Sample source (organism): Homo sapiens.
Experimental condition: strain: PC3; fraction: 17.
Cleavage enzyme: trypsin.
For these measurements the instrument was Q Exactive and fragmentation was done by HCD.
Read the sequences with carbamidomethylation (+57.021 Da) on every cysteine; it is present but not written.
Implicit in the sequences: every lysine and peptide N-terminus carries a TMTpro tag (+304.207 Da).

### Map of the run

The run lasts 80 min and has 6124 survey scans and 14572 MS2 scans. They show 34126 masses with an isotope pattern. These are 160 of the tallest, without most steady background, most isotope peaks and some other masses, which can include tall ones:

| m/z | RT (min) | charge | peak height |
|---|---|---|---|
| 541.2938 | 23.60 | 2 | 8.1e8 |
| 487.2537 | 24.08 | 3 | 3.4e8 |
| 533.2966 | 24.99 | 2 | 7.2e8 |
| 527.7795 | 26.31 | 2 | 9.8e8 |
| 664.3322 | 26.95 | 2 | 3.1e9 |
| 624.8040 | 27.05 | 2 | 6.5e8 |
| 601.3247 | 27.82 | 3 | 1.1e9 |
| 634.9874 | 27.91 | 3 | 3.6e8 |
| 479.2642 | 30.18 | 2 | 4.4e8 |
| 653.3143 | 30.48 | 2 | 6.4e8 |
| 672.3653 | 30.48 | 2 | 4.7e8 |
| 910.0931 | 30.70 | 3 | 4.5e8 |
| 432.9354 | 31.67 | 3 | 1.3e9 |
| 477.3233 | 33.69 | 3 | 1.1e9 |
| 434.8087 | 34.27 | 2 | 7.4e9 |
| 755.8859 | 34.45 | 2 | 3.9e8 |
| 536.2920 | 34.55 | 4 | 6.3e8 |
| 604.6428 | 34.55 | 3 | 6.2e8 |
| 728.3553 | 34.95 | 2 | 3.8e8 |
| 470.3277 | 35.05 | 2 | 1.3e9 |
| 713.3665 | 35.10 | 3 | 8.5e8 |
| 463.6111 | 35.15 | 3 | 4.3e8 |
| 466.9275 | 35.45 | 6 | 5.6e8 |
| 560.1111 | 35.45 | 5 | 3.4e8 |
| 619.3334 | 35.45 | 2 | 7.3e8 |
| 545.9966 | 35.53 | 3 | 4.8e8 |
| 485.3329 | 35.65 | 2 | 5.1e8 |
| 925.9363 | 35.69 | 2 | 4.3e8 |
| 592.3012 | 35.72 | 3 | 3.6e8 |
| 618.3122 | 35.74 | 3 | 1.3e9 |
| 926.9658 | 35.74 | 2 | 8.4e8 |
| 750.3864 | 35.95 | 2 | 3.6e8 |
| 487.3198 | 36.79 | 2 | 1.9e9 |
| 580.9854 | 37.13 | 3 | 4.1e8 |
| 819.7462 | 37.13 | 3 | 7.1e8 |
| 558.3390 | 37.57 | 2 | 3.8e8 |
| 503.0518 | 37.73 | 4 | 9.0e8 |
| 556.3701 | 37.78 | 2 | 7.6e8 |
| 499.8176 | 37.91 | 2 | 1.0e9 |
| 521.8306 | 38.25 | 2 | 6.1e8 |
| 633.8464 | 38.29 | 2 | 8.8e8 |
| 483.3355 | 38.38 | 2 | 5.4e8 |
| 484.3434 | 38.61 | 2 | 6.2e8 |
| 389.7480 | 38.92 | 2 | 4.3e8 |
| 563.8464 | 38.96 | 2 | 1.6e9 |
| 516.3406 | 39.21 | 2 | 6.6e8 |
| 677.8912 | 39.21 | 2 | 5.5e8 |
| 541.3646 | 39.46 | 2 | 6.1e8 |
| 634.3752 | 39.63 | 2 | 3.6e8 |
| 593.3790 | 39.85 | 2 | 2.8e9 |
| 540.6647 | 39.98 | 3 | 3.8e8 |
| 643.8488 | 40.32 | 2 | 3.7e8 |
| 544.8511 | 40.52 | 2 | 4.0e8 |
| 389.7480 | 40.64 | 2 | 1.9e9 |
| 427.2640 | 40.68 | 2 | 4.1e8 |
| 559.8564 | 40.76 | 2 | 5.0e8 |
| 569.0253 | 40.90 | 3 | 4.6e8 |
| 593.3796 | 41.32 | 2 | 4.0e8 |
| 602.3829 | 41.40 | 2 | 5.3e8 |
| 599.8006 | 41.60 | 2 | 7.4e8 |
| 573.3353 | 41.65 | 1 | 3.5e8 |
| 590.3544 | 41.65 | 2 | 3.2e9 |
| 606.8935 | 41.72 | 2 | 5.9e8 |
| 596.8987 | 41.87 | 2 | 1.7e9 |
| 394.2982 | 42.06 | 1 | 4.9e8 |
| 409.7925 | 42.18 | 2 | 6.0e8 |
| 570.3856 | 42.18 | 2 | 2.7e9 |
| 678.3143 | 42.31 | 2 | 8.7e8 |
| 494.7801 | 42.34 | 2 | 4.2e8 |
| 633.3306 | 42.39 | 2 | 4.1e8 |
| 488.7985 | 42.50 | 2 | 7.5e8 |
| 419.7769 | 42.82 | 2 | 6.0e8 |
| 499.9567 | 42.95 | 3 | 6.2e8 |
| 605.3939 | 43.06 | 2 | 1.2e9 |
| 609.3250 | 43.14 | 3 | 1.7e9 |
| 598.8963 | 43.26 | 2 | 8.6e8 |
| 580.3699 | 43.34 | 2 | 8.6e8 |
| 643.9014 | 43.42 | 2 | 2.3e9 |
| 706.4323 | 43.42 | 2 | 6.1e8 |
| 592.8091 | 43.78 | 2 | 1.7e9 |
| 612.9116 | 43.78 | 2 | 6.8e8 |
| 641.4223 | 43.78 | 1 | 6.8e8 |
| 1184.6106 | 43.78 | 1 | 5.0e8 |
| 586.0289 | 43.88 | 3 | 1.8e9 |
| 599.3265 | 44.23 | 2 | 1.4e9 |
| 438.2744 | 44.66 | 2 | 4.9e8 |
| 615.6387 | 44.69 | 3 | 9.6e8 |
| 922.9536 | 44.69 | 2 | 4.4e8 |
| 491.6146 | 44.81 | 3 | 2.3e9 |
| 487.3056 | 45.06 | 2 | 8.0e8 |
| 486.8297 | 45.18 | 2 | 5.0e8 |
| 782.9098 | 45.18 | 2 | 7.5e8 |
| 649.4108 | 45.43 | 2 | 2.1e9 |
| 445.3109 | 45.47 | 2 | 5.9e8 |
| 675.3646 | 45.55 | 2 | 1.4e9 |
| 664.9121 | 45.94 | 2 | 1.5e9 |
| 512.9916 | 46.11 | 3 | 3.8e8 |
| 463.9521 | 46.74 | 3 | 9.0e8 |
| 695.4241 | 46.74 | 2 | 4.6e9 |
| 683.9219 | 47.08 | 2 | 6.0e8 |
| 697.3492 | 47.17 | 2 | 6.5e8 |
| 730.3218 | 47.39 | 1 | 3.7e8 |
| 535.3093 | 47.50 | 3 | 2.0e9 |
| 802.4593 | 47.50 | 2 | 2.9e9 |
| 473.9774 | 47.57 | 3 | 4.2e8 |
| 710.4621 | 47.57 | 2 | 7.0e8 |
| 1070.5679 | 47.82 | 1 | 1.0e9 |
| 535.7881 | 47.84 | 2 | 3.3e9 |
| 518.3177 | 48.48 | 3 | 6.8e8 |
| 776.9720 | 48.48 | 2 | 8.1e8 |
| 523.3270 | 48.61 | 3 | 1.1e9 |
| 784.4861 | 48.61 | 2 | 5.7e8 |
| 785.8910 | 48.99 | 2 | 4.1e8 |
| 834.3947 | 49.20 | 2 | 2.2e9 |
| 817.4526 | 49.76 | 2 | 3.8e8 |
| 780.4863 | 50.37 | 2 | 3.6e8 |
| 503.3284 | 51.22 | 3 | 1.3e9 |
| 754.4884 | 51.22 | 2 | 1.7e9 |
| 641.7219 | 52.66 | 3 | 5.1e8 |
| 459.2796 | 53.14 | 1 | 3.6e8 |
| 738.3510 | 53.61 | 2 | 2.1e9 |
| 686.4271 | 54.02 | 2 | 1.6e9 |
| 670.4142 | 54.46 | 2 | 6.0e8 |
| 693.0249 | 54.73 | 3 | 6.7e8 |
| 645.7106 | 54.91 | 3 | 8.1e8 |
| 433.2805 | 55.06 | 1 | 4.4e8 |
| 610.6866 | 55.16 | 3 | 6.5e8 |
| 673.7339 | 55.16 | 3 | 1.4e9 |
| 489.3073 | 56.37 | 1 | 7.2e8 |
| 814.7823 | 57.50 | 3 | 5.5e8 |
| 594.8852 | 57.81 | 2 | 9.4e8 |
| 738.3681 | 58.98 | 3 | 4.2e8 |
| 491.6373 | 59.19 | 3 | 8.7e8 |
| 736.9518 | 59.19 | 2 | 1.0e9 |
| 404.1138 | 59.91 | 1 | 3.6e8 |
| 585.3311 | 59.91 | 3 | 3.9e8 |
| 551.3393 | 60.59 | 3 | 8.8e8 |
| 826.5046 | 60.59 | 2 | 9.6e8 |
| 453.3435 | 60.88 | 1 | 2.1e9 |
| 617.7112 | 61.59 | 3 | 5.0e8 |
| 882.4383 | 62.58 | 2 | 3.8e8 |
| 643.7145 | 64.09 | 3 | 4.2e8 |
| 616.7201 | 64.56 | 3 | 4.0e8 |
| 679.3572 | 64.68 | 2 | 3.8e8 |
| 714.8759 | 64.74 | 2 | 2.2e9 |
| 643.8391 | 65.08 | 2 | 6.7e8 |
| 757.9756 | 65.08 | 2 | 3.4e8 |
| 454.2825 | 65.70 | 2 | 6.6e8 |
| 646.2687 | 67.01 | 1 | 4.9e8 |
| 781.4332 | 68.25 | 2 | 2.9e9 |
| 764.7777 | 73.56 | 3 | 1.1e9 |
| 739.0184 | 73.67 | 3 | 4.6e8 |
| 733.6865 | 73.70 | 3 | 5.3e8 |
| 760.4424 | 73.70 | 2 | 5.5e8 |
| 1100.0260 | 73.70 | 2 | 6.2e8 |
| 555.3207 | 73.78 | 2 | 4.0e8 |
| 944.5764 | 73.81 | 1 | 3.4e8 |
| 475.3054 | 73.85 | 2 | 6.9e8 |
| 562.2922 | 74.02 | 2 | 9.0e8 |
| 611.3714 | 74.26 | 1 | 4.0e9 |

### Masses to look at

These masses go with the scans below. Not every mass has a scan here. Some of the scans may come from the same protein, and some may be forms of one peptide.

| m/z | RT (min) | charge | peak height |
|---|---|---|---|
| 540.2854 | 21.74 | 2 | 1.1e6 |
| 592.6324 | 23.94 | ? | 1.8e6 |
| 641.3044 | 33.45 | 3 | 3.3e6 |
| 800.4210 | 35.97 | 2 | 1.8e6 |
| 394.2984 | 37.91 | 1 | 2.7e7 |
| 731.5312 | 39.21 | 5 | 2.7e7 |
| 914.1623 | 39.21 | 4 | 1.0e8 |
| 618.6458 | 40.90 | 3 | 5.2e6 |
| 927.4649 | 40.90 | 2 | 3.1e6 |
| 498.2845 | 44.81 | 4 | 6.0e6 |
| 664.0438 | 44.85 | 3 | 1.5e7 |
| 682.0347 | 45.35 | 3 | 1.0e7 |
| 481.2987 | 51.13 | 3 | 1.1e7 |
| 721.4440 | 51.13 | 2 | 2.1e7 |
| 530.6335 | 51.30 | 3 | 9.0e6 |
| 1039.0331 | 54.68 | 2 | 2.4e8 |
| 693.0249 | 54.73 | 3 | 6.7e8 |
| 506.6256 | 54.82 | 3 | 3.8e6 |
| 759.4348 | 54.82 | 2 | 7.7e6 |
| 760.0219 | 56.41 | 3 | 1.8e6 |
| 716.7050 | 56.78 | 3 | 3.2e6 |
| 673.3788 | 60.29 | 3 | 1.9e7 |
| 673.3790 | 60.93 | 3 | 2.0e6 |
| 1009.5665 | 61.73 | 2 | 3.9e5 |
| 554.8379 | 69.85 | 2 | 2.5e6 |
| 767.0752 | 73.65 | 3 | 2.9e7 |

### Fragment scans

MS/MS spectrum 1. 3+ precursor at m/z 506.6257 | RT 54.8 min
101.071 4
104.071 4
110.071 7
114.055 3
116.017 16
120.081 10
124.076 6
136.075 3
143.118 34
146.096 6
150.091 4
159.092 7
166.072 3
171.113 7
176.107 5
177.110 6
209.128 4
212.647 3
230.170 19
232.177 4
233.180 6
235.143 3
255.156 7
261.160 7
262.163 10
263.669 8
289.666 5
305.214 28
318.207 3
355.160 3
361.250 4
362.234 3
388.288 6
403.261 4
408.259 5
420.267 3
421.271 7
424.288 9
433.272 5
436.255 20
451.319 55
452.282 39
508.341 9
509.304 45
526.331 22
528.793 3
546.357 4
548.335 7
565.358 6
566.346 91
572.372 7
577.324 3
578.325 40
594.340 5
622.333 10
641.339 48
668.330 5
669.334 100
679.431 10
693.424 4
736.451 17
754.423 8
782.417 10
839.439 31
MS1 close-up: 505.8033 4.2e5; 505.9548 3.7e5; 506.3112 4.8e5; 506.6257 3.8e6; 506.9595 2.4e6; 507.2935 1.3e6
Annotated peaks: 451.32 y1 | 566.35 y2 | 679.43 y3 | 736.45 y4 | 452.28 b1 | 509.30 b2 | 669.33 b3 | 782.42 b4 | 839.44 b5 | 548.34 y2-H2O | 424.29 a1 | 641.34 a3 | 754.42 a4 | 143.12 internal-IG-CO | 171.11 internal-IG | 120.08 Imm-F | 305.21 tag ion
Ranking:
1) FGCIGIDK 0.99
From: Adenosine kinase (ADK, P55263)

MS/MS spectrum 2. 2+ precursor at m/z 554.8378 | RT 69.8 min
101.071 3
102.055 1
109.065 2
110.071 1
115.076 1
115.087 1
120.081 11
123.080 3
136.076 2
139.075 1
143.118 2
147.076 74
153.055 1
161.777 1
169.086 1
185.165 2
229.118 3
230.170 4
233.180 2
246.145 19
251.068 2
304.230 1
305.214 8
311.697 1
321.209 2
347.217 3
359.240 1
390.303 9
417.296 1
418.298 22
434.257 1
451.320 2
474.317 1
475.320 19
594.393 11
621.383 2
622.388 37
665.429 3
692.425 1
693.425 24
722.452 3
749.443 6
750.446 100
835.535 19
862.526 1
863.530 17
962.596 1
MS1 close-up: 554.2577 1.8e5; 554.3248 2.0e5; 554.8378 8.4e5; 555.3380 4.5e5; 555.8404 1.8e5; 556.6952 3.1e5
Annotated peaks: 147.08 y1 | 246.15 y2 | 418.30 b1 | 475.32 b2 | 622.39 b3 | 693.43 b4 | 750.45 b5 | 863.53 b6 | 962.60 b7 | 229.12 y2-NH3 | 390.30 a1 | 594.39 a3 | 665.43 a4 | 722.45 a5 | 835.54 a6 | 101.07 Imm-Q | 120.08 Imm-F | 305.21 tag ion
Ranking:
1) LGFAGLVQ 0.99
From: T-complex protein 1 subunit epsilon (CCT5, P48643)

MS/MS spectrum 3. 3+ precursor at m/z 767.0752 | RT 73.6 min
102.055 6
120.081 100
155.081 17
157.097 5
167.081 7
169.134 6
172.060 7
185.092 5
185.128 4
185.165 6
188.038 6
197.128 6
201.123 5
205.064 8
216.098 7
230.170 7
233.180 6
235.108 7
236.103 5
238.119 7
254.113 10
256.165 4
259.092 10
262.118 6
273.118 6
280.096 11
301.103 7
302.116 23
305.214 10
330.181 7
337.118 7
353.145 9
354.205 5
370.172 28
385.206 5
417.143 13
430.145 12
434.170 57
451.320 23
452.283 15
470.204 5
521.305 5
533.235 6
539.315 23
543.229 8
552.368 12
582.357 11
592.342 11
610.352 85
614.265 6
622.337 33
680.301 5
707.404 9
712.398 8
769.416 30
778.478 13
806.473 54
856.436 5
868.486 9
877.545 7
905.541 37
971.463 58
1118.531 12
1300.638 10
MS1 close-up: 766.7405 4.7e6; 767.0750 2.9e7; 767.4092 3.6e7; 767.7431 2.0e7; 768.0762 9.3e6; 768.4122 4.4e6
Annotated peaks: 451.32 y1 | 552.37 y2 | 712.40 y3 | 868.49 y5 | 622.34 b3 | 856.44 b5 | 971.46 b6 | 1118.53 b7 | 1300.64 b9-H2O | 120.08 Imm-F | 305.21 tag ion
Ranking:
1) TTDFSDFLSIVGCTK 0.99
From: Cysteine and histidine-rich domain-containing protein 1 (CHORDC1, Q9UHD1)

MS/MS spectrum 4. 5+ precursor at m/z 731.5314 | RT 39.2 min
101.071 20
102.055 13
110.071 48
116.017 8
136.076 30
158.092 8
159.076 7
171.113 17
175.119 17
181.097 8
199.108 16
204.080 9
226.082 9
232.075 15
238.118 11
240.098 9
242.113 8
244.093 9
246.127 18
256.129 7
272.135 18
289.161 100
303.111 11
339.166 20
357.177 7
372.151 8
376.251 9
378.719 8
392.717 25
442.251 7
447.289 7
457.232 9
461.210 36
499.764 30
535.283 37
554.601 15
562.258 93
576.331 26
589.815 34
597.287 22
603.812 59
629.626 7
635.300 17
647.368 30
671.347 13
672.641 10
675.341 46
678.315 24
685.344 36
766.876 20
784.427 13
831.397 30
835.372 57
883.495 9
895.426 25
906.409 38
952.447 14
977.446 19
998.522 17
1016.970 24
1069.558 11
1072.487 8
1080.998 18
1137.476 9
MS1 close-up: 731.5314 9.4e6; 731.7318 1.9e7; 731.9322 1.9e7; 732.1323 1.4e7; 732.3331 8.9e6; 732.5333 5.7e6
Annotated peaks: 175.12 y1 | 289.16 y2 | 461.21 y4 | 562.26 y5 | 675.34 y6 | 835.37 y7 | 906.41 y8 | 977.45 y9 | 1137.48 y10 | 376.25 b1 | 447.29 b2 | 576.33 b3 | 647.37 b4 | 784.43 b5 | 392.72 b5++ | 883.50 b6 | 442.25 b6++ | 998.52 b7 | 499.76 b7++ | 1069.56 b8 | 535.28 b8++ | 603.81 b9++ | 685.34 b10++ | 457.23 b10+++ | 766.88 b11++ | 831.40 b12++ | 554.60 b12+++ | 895.43 b13++ | 597.29 b13+++ | 952.45 b14++ | 635.30 b14+++ | 1016.97 b15++ | 678.32 b15+++ | 1081.00 b16++ | 158.09 y1-NH3 | 272.14 y2-NH3 | 1072.49 b16-NH3++ | 159.08 internal-TG | 171.11 internal-PT-CO | 181.10 internal-PT-H2O | 199.11 internal-PT | 204.08 internal-CA-CO | 226.08 internal-NE-H2O | 232.08 internal-CA | 238.12 internal-PTG-H2O | 244.09 internal-NE | 256.13 internal-PTG | 303.11 internal-CAA | 357.18 internal-PTGT | 372.15 internal-EQN | 101.07 Imm-Q | 102.06 Imm-E | 110.07 Imm-H | 136.08 Imm-Y
Ranking:
1) AAEAHVDAHYYEQNEQPTGTCAACITGDNR 0.99
From: Adenosine kinase (ADK, P55263)

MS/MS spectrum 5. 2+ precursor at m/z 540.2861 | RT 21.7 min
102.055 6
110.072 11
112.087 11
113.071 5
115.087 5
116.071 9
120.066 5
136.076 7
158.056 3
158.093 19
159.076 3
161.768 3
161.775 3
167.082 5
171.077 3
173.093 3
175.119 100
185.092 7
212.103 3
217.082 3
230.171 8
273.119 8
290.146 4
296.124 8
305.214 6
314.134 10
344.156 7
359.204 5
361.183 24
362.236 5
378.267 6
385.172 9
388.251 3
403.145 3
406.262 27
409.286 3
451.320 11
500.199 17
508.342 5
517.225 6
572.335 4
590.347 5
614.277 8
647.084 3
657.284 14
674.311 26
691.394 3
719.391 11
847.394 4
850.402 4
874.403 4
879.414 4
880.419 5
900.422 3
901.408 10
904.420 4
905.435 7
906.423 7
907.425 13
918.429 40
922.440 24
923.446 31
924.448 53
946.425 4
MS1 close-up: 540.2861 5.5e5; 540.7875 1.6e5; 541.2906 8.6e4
Annotated peaks: 175.12 y1 | 290.15 y2 | 361.18 y3 | 674.31 y6 | 406.26 b1 | 590.35 b3 | 719.39 b4 | 158.09 y1-NH3 | 273.12 y2-NH3 | 344.16 y3-NH3 | 657.28 y6-NH3 | 572.34 b3-H2O | 378.27 a1 | 691.39 a4 | 296.12 internal-PSE-H2O | 314.13 internal-PSE | 385.17 internal-PSEA | 403.15 internal-SEAD | 500.20 internal-PSEAD | 102.06 Imm-E | 112.09 Imm-R-NH3 | 305.21 tag ion
Ranking:
1) TPSEADR 0.98
From: Protein numb homolog (NUMB, P49757)

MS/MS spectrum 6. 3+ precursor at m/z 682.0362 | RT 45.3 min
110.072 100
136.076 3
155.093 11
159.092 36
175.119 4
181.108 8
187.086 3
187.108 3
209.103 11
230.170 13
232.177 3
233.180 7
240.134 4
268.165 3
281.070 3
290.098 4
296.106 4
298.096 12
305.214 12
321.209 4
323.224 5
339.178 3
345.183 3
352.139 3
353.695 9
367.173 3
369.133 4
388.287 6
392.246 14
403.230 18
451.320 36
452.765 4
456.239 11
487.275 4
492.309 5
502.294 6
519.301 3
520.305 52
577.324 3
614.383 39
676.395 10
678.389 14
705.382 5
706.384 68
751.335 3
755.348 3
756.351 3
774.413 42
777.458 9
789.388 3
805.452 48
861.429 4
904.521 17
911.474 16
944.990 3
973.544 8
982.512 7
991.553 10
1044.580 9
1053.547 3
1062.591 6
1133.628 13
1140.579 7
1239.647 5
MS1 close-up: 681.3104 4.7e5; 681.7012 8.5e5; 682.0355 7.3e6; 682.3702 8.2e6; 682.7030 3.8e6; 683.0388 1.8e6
Annotated peaks: none
Ranking: unassigned

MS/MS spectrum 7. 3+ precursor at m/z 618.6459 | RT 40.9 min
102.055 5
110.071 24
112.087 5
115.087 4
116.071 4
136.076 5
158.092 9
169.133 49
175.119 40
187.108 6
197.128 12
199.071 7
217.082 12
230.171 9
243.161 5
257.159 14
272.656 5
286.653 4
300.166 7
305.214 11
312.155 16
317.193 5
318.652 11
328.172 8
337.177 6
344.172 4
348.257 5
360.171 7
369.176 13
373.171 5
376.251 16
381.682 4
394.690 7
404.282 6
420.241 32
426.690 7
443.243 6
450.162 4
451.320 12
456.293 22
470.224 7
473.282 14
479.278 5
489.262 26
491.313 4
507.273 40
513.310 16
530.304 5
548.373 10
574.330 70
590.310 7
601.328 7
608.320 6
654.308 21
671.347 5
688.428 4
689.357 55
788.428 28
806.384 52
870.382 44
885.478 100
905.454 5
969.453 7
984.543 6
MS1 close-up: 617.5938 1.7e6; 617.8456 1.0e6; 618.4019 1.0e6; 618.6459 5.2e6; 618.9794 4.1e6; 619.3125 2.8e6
Annotated peaks: 175.12 y1 | 317.19 y3 | 473.28 y5 | 574.33 y6 | 689.36 y7 | 788.43 y8 | 885.48 y9 | 443.24 y9++ | 984.54 y10 | 420.24 b1 | 507.27 b2 | 654.31 b3 | 870.38 b5 | 969.45 b6 | 158.09 y1-NH3 | 300.17 y3-NH3 | 671.35 y7-H2O | 489.26 b2-H2O | 590.31 b3-CH4SO | 806.38 b5-CH4SO | 905.45 b6-CH4SO | 479.28 a2 | 169.13 internal-VP-CO | 197.13 internal-VP | 199.07 internal-TD-H2O | 217.08 internal-TD | 312.16 internal-DVP | 373.17 internal-VDTG | 470.22 internal-PVDTG | 112.09 Imm-R-NH3 | 305.21 tag ion
Ranking:
1) DSM(+15.99)TDVPVDTGVAAR 0.99
From: Tumor protein D54 (TPD52L2, O43399)

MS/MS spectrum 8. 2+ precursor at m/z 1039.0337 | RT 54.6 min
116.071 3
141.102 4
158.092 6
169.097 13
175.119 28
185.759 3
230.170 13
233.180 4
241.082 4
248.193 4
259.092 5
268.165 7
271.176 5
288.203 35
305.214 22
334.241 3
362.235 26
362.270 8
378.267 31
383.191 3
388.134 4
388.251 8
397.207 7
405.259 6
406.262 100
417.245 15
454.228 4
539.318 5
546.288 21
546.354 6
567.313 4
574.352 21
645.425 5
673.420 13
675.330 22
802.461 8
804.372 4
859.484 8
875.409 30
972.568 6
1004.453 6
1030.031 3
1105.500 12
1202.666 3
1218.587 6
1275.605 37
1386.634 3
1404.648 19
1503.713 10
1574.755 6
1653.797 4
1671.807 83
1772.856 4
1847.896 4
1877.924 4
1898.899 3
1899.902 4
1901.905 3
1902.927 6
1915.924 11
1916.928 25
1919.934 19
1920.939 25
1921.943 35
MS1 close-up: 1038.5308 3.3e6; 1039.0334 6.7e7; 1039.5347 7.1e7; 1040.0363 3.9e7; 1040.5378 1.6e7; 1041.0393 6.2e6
Annotated peaks: 175.12 y1 | 288.20 y2 | 417.25 y3 | 546.29 y4 | 675.33 y5 | 804.37 y6 | 875.41 y7 | 1004.45 y8 | 1105.50 y9 | 1218.59 y10 | 1275.61 y11 | 1404.65 y12 | 1503.71 y13 | 1574.76 y14 | 1671.81 y15 | 406.26 b1 | 574.35 b3 | 673.42 b4 | 802.46 b5 | 859.48 b6 | 972.57 b7 | 1202.67 b9 | 158.09 y1-NH3 | 271.18 y2-NH3 | 1386.63 y12-H2O | 1653.80 y15-H2O | 378.27 a1 | 546.35 a3 | 645.43 a4 | 1030.03 parent-H2O++ | 141.10 internal-PA-CO | 169.10 internal-PA | 241.08 internal-EE-H2O | 259.09 internal-EE | 268.17 internal-PAV | 388.13 internal-EEE | 397.21 internal-PAVE | 454.23 internal-PAVEG | 567.31 internal-PAVEGL | 305.21 tag ion
Ranking:
1) TPAVEGLTEAEEEELR 0.99
From: Tumor protein D54 (TPD52L2, O43399)

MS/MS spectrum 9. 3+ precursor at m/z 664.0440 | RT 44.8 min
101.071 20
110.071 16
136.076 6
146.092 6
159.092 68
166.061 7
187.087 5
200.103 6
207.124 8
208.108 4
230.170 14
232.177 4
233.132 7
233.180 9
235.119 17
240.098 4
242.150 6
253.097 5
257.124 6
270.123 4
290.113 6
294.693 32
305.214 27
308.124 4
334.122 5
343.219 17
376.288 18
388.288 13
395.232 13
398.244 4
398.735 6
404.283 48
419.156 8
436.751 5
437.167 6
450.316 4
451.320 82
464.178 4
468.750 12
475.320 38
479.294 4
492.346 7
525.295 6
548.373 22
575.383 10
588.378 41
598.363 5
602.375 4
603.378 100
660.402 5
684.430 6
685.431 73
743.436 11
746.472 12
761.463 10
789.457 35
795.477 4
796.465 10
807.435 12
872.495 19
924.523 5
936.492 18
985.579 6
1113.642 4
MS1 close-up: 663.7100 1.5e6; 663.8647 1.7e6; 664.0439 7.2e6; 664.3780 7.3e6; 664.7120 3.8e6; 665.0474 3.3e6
Annotated peaks: 451.32 y1 | 588.38 y2 | 294.69 y2++ | 685.43 y3 | 343.22 y3++ | 404.28 b1 | 475.32 b2 | 603.38 b3 | 789.46 b4 | 936.49 b5 | 795.48 y4-H2O | 796.47 y4-NH3 | 398.74 y4-NH3++ | 924.52 y5-NH3 | 872.50 b5-CH4SO | 985.58 b6-CH4SO | 1113.64 b7-CH4SO | 376.29 a1 | 575.38 a3 | 761.46 a4 | 200.10 internal-AQ | 207.12 internal-PH-CO | 235.12 internal-PH | 242.15 internal-IQ | 257.12 internal-QQ | 334.12 internal-WM(+15.99) | 101.07 Imm-Q | 110.07 Imm-H | 159.09 Imm-W | 305.21 tag ion
Ranking:
1) VAQWM(+15.99)IQQPHK 0.99
From: Adenosine kinase (ADK, P55263)

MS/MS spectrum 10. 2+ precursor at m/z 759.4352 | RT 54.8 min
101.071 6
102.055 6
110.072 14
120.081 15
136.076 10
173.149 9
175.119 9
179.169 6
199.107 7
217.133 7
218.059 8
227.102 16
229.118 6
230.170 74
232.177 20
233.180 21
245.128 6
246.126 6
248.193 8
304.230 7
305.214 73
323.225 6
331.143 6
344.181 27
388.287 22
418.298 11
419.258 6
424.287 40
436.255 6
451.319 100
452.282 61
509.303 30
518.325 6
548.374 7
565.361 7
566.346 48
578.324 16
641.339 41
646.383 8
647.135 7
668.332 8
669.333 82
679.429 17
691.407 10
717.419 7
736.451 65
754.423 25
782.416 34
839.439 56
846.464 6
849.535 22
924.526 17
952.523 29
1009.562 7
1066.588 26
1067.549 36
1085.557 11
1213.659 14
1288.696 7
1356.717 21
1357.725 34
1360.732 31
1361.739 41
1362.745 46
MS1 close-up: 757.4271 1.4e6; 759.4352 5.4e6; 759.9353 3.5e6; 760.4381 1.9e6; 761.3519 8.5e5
The same neutral mass as scan 1, in a different charge state and at about the same time. Recurring here: that scan's b2, b3, b4, b5, y1, y2, y3 and y4.
Annotated peaks: 451.32 y1 | 566.35 y2 | 679.43 y3 | 736.45 y4 | 849.54 y5 | 1009.56 y6 | 1066.59 y7 | 452.28 b1 | 509.30 b2 | 669.33 b3 | 782.42 b4 | 839.44 b5 | 952.52 b6 | 1067.55 b7 | 424.29 a1 | 641.34 a3 | 754.42 a4 | 924.53 a6 | 218.06 internal-GC | 229.12 internal-ID | 331.14 internal-GCI | 120.08 Imm-F | 305.21 tag ion
Ranking:
1) FGCIGIDK 0.99
From: Adenosine kinase (ADK, P55263)

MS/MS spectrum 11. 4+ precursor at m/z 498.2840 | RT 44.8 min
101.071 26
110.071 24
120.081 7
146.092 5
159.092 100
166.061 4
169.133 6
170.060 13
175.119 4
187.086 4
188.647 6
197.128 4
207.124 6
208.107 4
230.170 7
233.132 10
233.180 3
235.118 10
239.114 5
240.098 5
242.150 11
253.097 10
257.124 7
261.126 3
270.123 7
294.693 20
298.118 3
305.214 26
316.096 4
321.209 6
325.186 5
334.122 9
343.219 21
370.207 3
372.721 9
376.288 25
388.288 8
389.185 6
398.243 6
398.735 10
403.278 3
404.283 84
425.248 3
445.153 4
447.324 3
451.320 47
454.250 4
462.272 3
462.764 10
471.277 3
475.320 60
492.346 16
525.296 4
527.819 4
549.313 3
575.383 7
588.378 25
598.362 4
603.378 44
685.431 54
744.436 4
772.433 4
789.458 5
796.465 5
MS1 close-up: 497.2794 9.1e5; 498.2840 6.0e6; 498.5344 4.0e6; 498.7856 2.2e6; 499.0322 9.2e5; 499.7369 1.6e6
Same neutral mass as scan 9, at another charge and at about the same time. Recurring here: scan 9's b2, b3, b4, y1, y2, y2++, y3 and y3++.
Annotated peaks: 451.32 y1 | 588.38 y2 | 294.69 y2++ | 685.43 y3 | 343.22 y3++ | 471.28 y5++ | 527.82 y6++ | 404.28 b1 | 475.32 b2 | 603.38 b3 | 789.46 b4 | 796.47 y4-NH3 | 398.74 y4-NH3++ | 462.76 y5-NH3++ | 772.43 b4-NH3 | 376.29 a1 | 447.32 a2 | 575.38 a3 | 207.12 internal-PH-CO | 233.13 internal-M(+15.99)I-CO | 235.12 internal-PH | 242.15 internal-IQ | 257.12 internal-QQ | 261.13 internal-M(+15.99)I | 334.12 internal-WM(+15.99) | 370.21 internal-IQQ | 389.19 internal-M(+15.99)IQ | 101.07 Imm-Q | 110.07 Imm-H | 159.09 Imm-W | 305.21 tag ion
Ranking:
1) VAQWM(+15.99)IQQPHK 0.99
From: Adenosine kinase (ADK, P55263)

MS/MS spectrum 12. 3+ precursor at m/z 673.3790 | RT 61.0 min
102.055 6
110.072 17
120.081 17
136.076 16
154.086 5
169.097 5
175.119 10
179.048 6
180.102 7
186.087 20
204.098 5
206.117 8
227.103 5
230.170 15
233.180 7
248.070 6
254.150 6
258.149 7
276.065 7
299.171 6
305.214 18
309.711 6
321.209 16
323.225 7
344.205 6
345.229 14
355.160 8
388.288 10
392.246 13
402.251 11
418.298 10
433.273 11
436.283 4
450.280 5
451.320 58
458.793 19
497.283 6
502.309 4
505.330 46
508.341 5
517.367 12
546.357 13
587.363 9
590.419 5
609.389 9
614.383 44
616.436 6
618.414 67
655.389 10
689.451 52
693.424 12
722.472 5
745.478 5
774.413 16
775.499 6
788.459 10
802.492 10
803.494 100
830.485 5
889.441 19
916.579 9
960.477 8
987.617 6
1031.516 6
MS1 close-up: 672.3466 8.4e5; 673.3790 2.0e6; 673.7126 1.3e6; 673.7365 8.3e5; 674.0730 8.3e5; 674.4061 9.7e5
Annotated peaks: 451.32 y1 | 614.38 y2 | 774.41 y3 | 889.44 y4 | 960.48 y5 | 1031.52 y6 | 392.25 b1 | 505.33 b2 | 618.41 b3 | 689.45 b4 | 803.49 b5 | 916.58 b6 | 987.62 b7 | 590.42 a3 | 775.50 a5 | 186.09 internal-AN | 248.07 internal-N(+0.98)C-CO | 276.07 internal-N(+0.98)C | 299.17 internal-IAN | 136.08 Imm-Y | 305.21 tag ion
Ranking:
1) SLIANLAAAN(+0.98)CYK 0.99
From: Adenosine kinase (ADK, P55263)

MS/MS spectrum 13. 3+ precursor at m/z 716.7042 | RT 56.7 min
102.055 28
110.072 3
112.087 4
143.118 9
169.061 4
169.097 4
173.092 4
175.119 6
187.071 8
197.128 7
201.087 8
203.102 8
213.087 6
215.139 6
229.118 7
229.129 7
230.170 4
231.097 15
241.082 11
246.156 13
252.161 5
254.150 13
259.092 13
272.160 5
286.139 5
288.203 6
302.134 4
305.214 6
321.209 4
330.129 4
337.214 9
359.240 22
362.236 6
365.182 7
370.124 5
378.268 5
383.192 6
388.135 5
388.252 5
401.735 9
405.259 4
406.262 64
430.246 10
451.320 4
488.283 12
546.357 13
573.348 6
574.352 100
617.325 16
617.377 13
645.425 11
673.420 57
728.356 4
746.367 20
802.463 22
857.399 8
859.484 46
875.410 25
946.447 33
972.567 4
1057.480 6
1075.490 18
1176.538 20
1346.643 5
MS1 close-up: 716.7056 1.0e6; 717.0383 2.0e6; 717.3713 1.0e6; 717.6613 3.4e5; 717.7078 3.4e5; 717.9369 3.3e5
Compared with scan 8, this peptide measures about 71.04 Da heavier. Recurring here: scan 8's b1, b3, b4, b5, b6 and b7. Shifted by that mass: that scan's y1 to 246.16 (y2 here), y2 to 359.24 (y3 here), y3 to 488.28 (y4 here), y4 to 617.33 (y5 here), y5 to 746.37 (y6 here).
Annotated peaks: 246.16 y2 | 359.24 y3 | 488.28 y4 | 617.33 y5 | 746.37 y6 | 875.41 y7 | 946.45 y8 | 1075.49 y9 | 1176.54 y10 | 1346.64 y12 | 406.26 b1 | 574.35 b3 | 673.42 b4 | 802.46 b5 | 859.48 b6 | 972.57 b7 | 229.13 y2-NH3 | 728.36 y6-H2O | 857.40 y7-H2O | 1057.48 y9-H2O | 378.27 a1 | 546.36 a3 | 645.43 a4 | 169.06 internal-EG-H2O | 169.10 internal-PA | 173.09 internal-EA-CO | 187.07 internal-EG | 197.13 internal-LT-H2O | 201.09 internal-EA | 203.10 internal-TE-CO | 213.09 internal-TE-H2O | 215.14 internal-LT | 229.12 internal-VE | 231.10 internal-TE | 241.08 internal-EE-H2O | 254.15 internal-GLT-H2O | 259.09 internal-EE | 272.16 internal-GLT | 286.14 internal-VEG | 302.13 internal-TEA | 330.13 internal-EAE | 370.12 internal-EEE-H2O | 388.14 internal-EEE | 102.06 Imm-E | 112.09 Imm-R-NH3 | 305.21 tag ion
Ranking:
1) TPAVEGLTEAEEEELRA 0.99
From: Tumor protein D54 (TPD52L2, O43399)

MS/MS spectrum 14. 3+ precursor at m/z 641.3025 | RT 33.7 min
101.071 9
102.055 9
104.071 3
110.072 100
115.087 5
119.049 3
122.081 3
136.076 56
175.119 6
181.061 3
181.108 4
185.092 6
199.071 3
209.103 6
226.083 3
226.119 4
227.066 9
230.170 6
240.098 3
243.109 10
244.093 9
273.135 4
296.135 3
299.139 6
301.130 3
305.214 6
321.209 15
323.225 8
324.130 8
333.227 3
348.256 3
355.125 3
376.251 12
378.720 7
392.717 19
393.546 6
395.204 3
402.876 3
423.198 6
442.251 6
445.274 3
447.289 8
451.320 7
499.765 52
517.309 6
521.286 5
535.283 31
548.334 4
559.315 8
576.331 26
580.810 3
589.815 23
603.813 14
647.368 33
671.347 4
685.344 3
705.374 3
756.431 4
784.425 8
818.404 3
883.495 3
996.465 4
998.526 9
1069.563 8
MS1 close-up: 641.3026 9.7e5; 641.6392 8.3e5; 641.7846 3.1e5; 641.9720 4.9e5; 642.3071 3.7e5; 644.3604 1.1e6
Against scan 4, this peptide measures about 1731.73 Da lighter. Recurring here: scan 4's b6, b6++, b7, b7++, b8, b8++, b9++ and b10++.
Annotated peaks: 376.25 b1 | 447.29 b2 | 576.33 b3 | 647.37 b4 | 784.43 b5 | 392.72 b5++ | 883.50 b6 | 442.25 b6++ | 998.53 b7 | 499.77 b7++ | 1069.56 b8 | 535.28 b8++ | 603.81 b9++ | 685.34 b10++ | 243.11 y2-H2O | 244.09 y2-NH3 | 348.26 a1 | 548.33 a3 | 756.43 a5 | 181.11 internal-AH-CO | 209.10 internal-AH | 273.14 internal-HY-CO | 301.13 internal-HY | 324.13 internal-DAH | 423.20 internal-AHVD | 101.07 Imm-Q | 102.06 Imm-E | 110.07 Imm-H | 136.08 Imm-Y | 305.21 tag ion
Ranking:
1) AAEAHVDAHYYEQN 0.99
From: Adenosine kinase (ADK, P55263)

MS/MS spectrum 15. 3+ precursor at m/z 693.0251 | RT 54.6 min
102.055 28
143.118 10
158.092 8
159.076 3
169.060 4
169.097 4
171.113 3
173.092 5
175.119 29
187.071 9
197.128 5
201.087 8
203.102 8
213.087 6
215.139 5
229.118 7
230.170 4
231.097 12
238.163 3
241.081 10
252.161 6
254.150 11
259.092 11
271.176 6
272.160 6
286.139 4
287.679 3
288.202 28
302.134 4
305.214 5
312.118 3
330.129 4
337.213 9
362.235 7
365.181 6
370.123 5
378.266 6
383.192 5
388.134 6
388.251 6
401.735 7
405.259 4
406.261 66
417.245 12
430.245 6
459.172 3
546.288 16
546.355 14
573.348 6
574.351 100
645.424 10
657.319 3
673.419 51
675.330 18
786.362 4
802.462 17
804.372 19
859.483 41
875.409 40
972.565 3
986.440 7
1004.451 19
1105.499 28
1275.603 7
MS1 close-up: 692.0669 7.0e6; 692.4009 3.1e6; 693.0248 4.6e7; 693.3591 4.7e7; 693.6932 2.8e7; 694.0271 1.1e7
The same neutral mass as scan 8, at another charge and at about the same time. The peaks in common include scan 8's y3, y4, y5, y6, y7, y8, y9 and y11.
Annotated peaks: 175.12 y1 | 288.20 y2 | 417.25 y3 | 546.29 y4 | 675.33 y5 | 804.37 y6 | 875.41 y7 | 1004.45 y8 | 1105.50 y9 | 1275.60 y11 | 406.26 b1 | 574.35 b3 | 673.42 b4 | 802.46 b5 | 859.48 b6 | 972.57 b7 | 158.09 y1-NH3 | 271.18 y2-NH3 | 657.32 y5-H2O | 786.36 y6-H2O | 986.44 y8-H2O | 378.27 a1 | 546.36 a3 | 645.42 a4 | 143.12 internal-AV-CO | 159.08 internal-EG-CO | 169.06 internal-EG-H2O | 169.10 internal-PA | 171.11 internal-AV | 173.09 internal-EA-CO | 187.07 internal-EG | 197.13 internal-LT-H2O | 201.09 internal-EA | 203.10 internal-TE-CO | 213.09 internal-TE-H2O | 215.14 internal-LT | 229.12 internal-VE | 231.10 internal-TE | 241.08 internal-EE-H2O | 254.15 internal-GLT-H2O | 259.09 internal-EE | 272.16 internal-GLT | 286.14 internal-VEG | 302.13 internal-TEA | 312.12 internal-EAE-H2O | 330.13 internal-EAE | 370.12 internal-EEE-H2O | 388.13 internal-EEE | 459.17 internal-EAEE | 102.06 Imm-E | 305.21 tag ion
Ranking:
1) TPAVEGLTEAEEEELR 0.99
From: Tumor protein D54 (TPD52L2, O43399)

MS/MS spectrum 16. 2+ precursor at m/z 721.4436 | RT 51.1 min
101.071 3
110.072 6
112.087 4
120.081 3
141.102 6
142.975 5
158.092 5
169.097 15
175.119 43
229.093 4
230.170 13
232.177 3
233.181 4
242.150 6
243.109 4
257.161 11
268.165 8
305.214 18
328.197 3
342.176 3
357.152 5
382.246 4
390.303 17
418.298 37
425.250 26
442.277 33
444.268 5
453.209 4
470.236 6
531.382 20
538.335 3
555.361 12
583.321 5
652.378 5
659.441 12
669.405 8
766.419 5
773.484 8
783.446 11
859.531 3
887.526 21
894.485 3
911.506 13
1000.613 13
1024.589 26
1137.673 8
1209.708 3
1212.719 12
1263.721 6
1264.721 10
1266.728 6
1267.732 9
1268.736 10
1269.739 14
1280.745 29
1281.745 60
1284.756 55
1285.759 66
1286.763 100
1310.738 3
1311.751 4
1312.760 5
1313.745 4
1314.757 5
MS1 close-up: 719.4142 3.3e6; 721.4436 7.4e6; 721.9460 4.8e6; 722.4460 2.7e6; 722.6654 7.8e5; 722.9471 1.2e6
Annotated peaks: 175.12 y1 | 442.28 y4 | 555.36 y5 | 669.41 y6 | 783.45 y7 | 911.51 y8 | 1024.59 y9 | 418.30 b1 | 531.38 b2 | 659.44 b3 | 773.48 b4 | 887.53 b5 | 1000.61 b6 | 158.09 y1-NH3 | 257.16 y2-NH3 | 328.20 y3-NH3 | 425.25 y4-NH3 | 538.34 y5-NH3 | 652.38 y6-NH3 | 766.42 y7-NH3 | 894.49 y8-NH3 | 390.30 a1 | 859.53 a5 | 268.17 internal-PAV | 342.18 internal-NNL | 357.15 internal-QNN | 470.24 internal-LQNN | 101.07 Imm-Q | 112.09 Imm-R-NH3 | 305.21 tag ion
Ranking:
1) LLQNNLPAVR 0.99
From: T-complex protein 1 subunit epsilon (CCT5, P48643)

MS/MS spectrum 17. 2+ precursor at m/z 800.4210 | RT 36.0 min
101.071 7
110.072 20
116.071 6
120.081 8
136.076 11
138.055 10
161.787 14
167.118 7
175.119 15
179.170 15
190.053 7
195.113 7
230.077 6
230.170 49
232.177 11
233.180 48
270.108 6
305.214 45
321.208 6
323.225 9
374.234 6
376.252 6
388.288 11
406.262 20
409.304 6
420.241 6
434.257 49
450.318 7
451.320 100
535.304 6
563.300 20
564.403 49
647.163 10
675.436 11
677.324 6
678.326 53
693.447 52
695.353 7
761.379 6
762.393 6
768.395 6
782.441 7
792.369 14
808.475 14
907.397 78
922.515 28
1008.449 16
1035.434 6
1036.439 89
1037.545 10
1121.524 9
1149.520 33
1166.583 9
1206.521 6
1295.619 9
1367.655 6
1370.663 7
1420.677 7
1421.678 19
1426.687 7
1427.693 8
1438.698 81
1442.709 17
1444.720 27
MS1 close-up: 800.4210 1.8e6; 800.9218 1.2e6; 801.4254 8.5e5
Annotated peaks: 451.32 y1 | 564.40 y2 | 693.45 y3 | 808.48 y4 | 922.52 y5 | 1037.55 y6 | 1166.58 y7 | 434.26 b1 | 563.30 b2 | 678.33 b3 | 792.37 b4 | 907.40 b5 | 1036.44 b6 | 1149.52 b7 | 675.44 y3-H2O | 406.26 a1 | 535.30 a2 | 1008.45 a6 | 1121.52 a7 | 230.08 internal-DN | 305.21 tag ion
Ranking:
1) EEDNDEIK 0.99
From: Cysteine and histidine-rich domain-containing protein 1 (CHORDC1, Q9UHD1)

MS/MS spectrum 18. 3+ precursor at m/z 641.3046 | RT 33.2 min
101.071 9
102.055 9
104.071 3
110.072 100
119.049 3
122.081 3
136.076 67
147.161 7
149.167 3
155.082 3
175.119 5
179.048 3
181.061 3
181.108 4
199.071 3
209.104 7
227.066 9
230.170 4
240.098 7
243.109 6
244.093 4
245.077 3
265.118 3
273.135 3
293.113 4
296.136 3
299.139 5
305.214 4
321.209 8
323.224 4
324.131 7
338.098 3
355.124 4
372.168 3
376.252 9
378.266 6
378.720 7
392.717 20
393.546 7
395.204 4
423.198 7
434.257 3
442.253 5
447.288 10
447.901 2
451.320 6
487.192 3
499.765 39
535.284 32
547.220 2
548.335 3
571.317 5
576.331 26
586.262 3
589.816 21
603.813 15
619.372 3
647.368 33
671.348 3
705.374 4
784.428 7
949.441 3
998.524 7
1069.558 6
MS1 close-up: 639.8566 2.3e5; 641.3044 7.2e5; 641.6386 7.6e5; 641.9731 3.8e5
Same precursor as scan 14 and at about the same time. The peaks in common include scan 14's b5, b5++, b6++, b7, b7++, b8, b8++ and b9++.
Annotated peaks: 376.25 b1 | 447.29 b2 | 576.33 b3 | 647.37 b4 | 784.43 b5 | 392.72 b5++ | 442.25 b6++ | 998.52 b7 | 499.77 b7++ | 1069.56 b8 | 535.28 b8++ | 603.81 b9++ | 243.11 y2-H2O | 244.09 y2-NH3 | 548.34 a3 | 619.37 a4 | 181.11 internal-AH-CO | 209.10 internal-AH | 265.12 internal-YE-CO | 293.11 internal-YE | 324.13 internal-DAH | 372.17 internal-AHY | 423.20 internal-AHVD | 487.19 internal-DAHY | 101.07 Imm-Q | 102.06 Imm-E | 110.07 Imm-H | 136.08 Imm-Y | 305.21 tag ion
Ranking:
1) AAEAHVDAHYYEQN 0.99
From: Adenosine kinase (ADK, P55263)

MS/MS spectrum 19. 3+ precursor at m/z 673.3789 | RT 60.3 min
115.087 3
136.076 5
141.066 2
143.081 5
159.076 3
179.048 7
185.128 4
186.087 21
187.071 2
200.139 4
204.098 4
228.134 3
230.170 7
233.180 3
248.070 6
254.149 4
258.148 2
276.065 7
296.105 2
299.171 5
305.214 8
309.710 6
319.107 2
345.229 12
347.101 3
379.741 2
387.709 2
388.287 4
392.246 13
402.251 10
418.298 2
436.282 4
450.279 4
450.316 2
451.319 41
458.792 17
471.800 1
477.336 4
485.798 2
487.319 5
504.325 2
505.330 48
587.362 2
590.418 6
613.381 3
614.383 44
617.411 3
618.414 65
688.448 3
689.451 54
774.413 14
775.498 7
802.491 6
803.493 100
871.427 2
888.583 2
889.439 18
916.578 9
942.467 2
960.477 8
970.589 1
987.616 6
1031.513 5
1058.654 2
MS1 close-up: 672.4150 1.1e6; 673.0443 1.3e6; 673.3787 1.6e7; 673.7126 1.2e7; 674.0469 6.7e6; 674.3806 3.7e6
The same precursor as scan 12. The peaks in common include that scan's b6, b7, y1, y2, y3, y4, y5 and y6.
Annotated peaks: 451.32 y1 | 614.38 y2 | 774.41 y3 | 387.71 y3++ | 889.44 y4 | 960.48 y5 | 1031.51 y6 | 392.25 b1 | 505.33 b2 | 618.41 b3 | 689.45 b4 | 803.49 b5 | 916.58 b6 | 987.62 b7 | 1058.65 b8 | 871.43 y4-H2O | 487.32 b2-H2O | 970.59 b7-NH3 | 477.34 a2 | 590.42 a3 | 775.50 a5 | 888.58 a6 | 115.09 internal-AA-CO | 143.08 internal-AA | 159.08 internal-AN(+0.98)-CO | 185.13 internal-IA | 186.09 internal-AN | 187.07 internal-AN(+0.98) | 200.14 internal-NL-CO | 228.13 internal-NL | 248.07 internal-N(+0.98)C-CO | 276.07 internal-N(+0.98)C | 299.17 internal-IAN | 347.10 internal-AN(+0.98)C | 136.08 Imm-Y | 305.21 tag ion
Ranking:
1) SLIANLAAAN(+0.98)CYK 0.99
From: Adenosine kinase (ADK, P55263)

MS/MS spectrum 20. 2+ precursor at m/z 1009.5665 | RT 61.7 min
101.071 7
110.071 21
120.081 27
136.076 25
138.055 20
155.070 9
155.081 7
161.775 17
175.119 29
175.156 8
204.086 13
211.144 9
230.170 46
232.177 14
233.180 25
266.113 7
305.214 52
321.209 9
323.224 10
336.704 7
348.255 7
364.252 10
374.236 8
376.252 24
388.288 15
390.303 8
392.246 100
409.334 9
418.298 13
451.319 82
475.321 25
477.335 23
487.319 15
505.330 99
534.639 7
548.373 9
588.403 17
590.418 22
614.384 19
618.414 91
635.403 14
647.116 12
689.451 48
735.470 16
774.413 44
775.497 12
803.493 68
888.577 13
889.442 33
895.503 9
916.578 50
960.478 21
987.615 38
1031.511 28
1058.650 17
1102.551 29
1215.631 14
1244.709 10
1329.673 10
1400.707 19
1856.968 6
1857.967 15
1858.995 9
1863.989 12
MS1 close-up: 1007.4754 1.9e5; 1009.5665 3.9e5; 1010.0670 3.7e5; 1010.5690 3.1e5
The same neutral mass as scan 12, at another charge. Recurring here: scan 12's b6, b7, y1, y2, y3, y4, y5 and y6.
Annotated peaks: 451.32 y1 | 614.38 y2 | 774.41 y3 | 889.44 y4 | 960.48 y5 | 1031.51 y6 | 1102.55 y7 | 1215.63 y8 | 1329.67 y9 | 1400.71 y10 | 392.25 b1 | 505.33 b2 | 618.41 b3 | 689.45 b4 | 803.49 b5 | 916.58 b6 | 987.62 b7 | 1058.65 b8 | 1244.71 b10 | 487.32 b2-H2O | 364.25 a1 | 477.34 a2 | 590.42 a3 | 775.50 a5 | 888.58 a6 | 136.08 Imm-Y | 305.21 tag ion
Ranking:
1) SLIANLAAAN(+0.98)CYK 0.99
From: Adenosine kinase (ADK, P55263)

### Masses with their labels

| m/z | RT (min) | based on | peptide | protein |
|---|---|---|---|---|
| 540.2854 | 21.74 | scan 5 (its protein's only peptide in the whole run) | TPSEADR | NUMB (rests on one peptide) |
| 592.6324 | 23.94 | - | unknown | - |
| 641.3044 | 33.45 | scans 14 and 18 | AAEAHVDAHYYEQN | ADK |
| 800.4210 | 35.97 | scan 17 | EEDNDEIK | CHORDC1 |
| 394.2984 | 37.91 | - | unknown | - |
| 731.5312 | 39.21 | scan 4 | AAEAHVDAHYYEQNEQPTGTCAACITGDNR | ADK |
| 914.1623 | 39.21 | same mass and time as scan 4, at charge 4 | AAEAHVDAHYYEQNEQPTGTCAACITGDNR | ADK |
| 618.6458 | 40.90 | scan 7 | DSM(+15.99)TDVPVDTGVAAR | TPD52L2 |
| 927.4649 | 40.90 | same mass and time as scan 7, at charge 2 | DSM(+15.99)TDVPVDTGVAAR | TPD52L2 |
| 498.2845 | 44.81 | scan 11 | VAQWM(+15.99)IQQPHK | ADK |
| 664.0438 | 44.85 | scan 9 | VAQWM(+15.99)IQQPHK | ADK |
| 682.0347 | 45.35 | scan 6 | unknown | - |
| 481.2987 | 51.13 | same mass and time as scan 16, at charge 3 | LLQNNLPAVR | CCT5 |
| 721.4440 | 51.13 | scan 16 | LLQNNLPAVR | CCT5 |
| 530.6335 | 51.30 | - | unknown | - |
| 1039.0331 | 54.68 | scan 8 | TPAVEGLTEAEEEELR | TPD52L2 |
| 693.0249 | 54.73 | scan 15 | TPAVEGLTEAEEEELR | TPD52L2 |
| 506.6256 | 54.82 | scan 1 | FGCIGIDK | ADK |
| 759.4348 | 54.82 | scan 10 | FGCIGIDK | ADK |
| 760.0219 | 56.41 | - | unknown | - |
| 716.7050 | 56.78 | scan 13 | TPAVEGLTEAEEEELRA | TPD52L2 |
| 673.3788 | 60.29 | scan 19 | SLIANLAAAN(+0.98)CYK | ADK |
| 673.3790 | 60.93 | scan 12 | SLIANLAAAN(+0.98)CYK | ADK |
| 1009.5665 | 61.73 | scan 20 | SLIANLAAAN(+0.98)CYK | ADK |
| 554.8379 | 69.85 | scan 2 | LGFAGLVQ | CCT5 |
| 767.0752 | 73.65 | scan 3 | TTDFSDFLSIVGCTK | CHORDC1 |

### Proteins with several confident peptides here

- Scans 1, 4, 9, 10, 11, 12, 14, 18, 19 and 20: 5 peptides of Adenosine kinase (ADK, P55263). These scans cover residues 89-99, 104-111 and 120-162 of its 362 residues.
- Scans 2 and 16: 2 peptides of T-complex protein 1 subunit epsilon (CCT5, P48643). These scans cover residues 314-323 and 353-360 of its 541 residues.
- Scans 3 and 17: 2 peptides of Cysteine and histidine-rich domain-containing protein 1 (CHORDC1, Q9UHD1). These scans cover residues 47-61 and 145-152 of its 332 residues.
- Scans 7, 8, 13 and 15: 3 peptides of Tumor protein D54 (TPD52L2, O43399). These scans cover residues 20-51 of its 206 residues.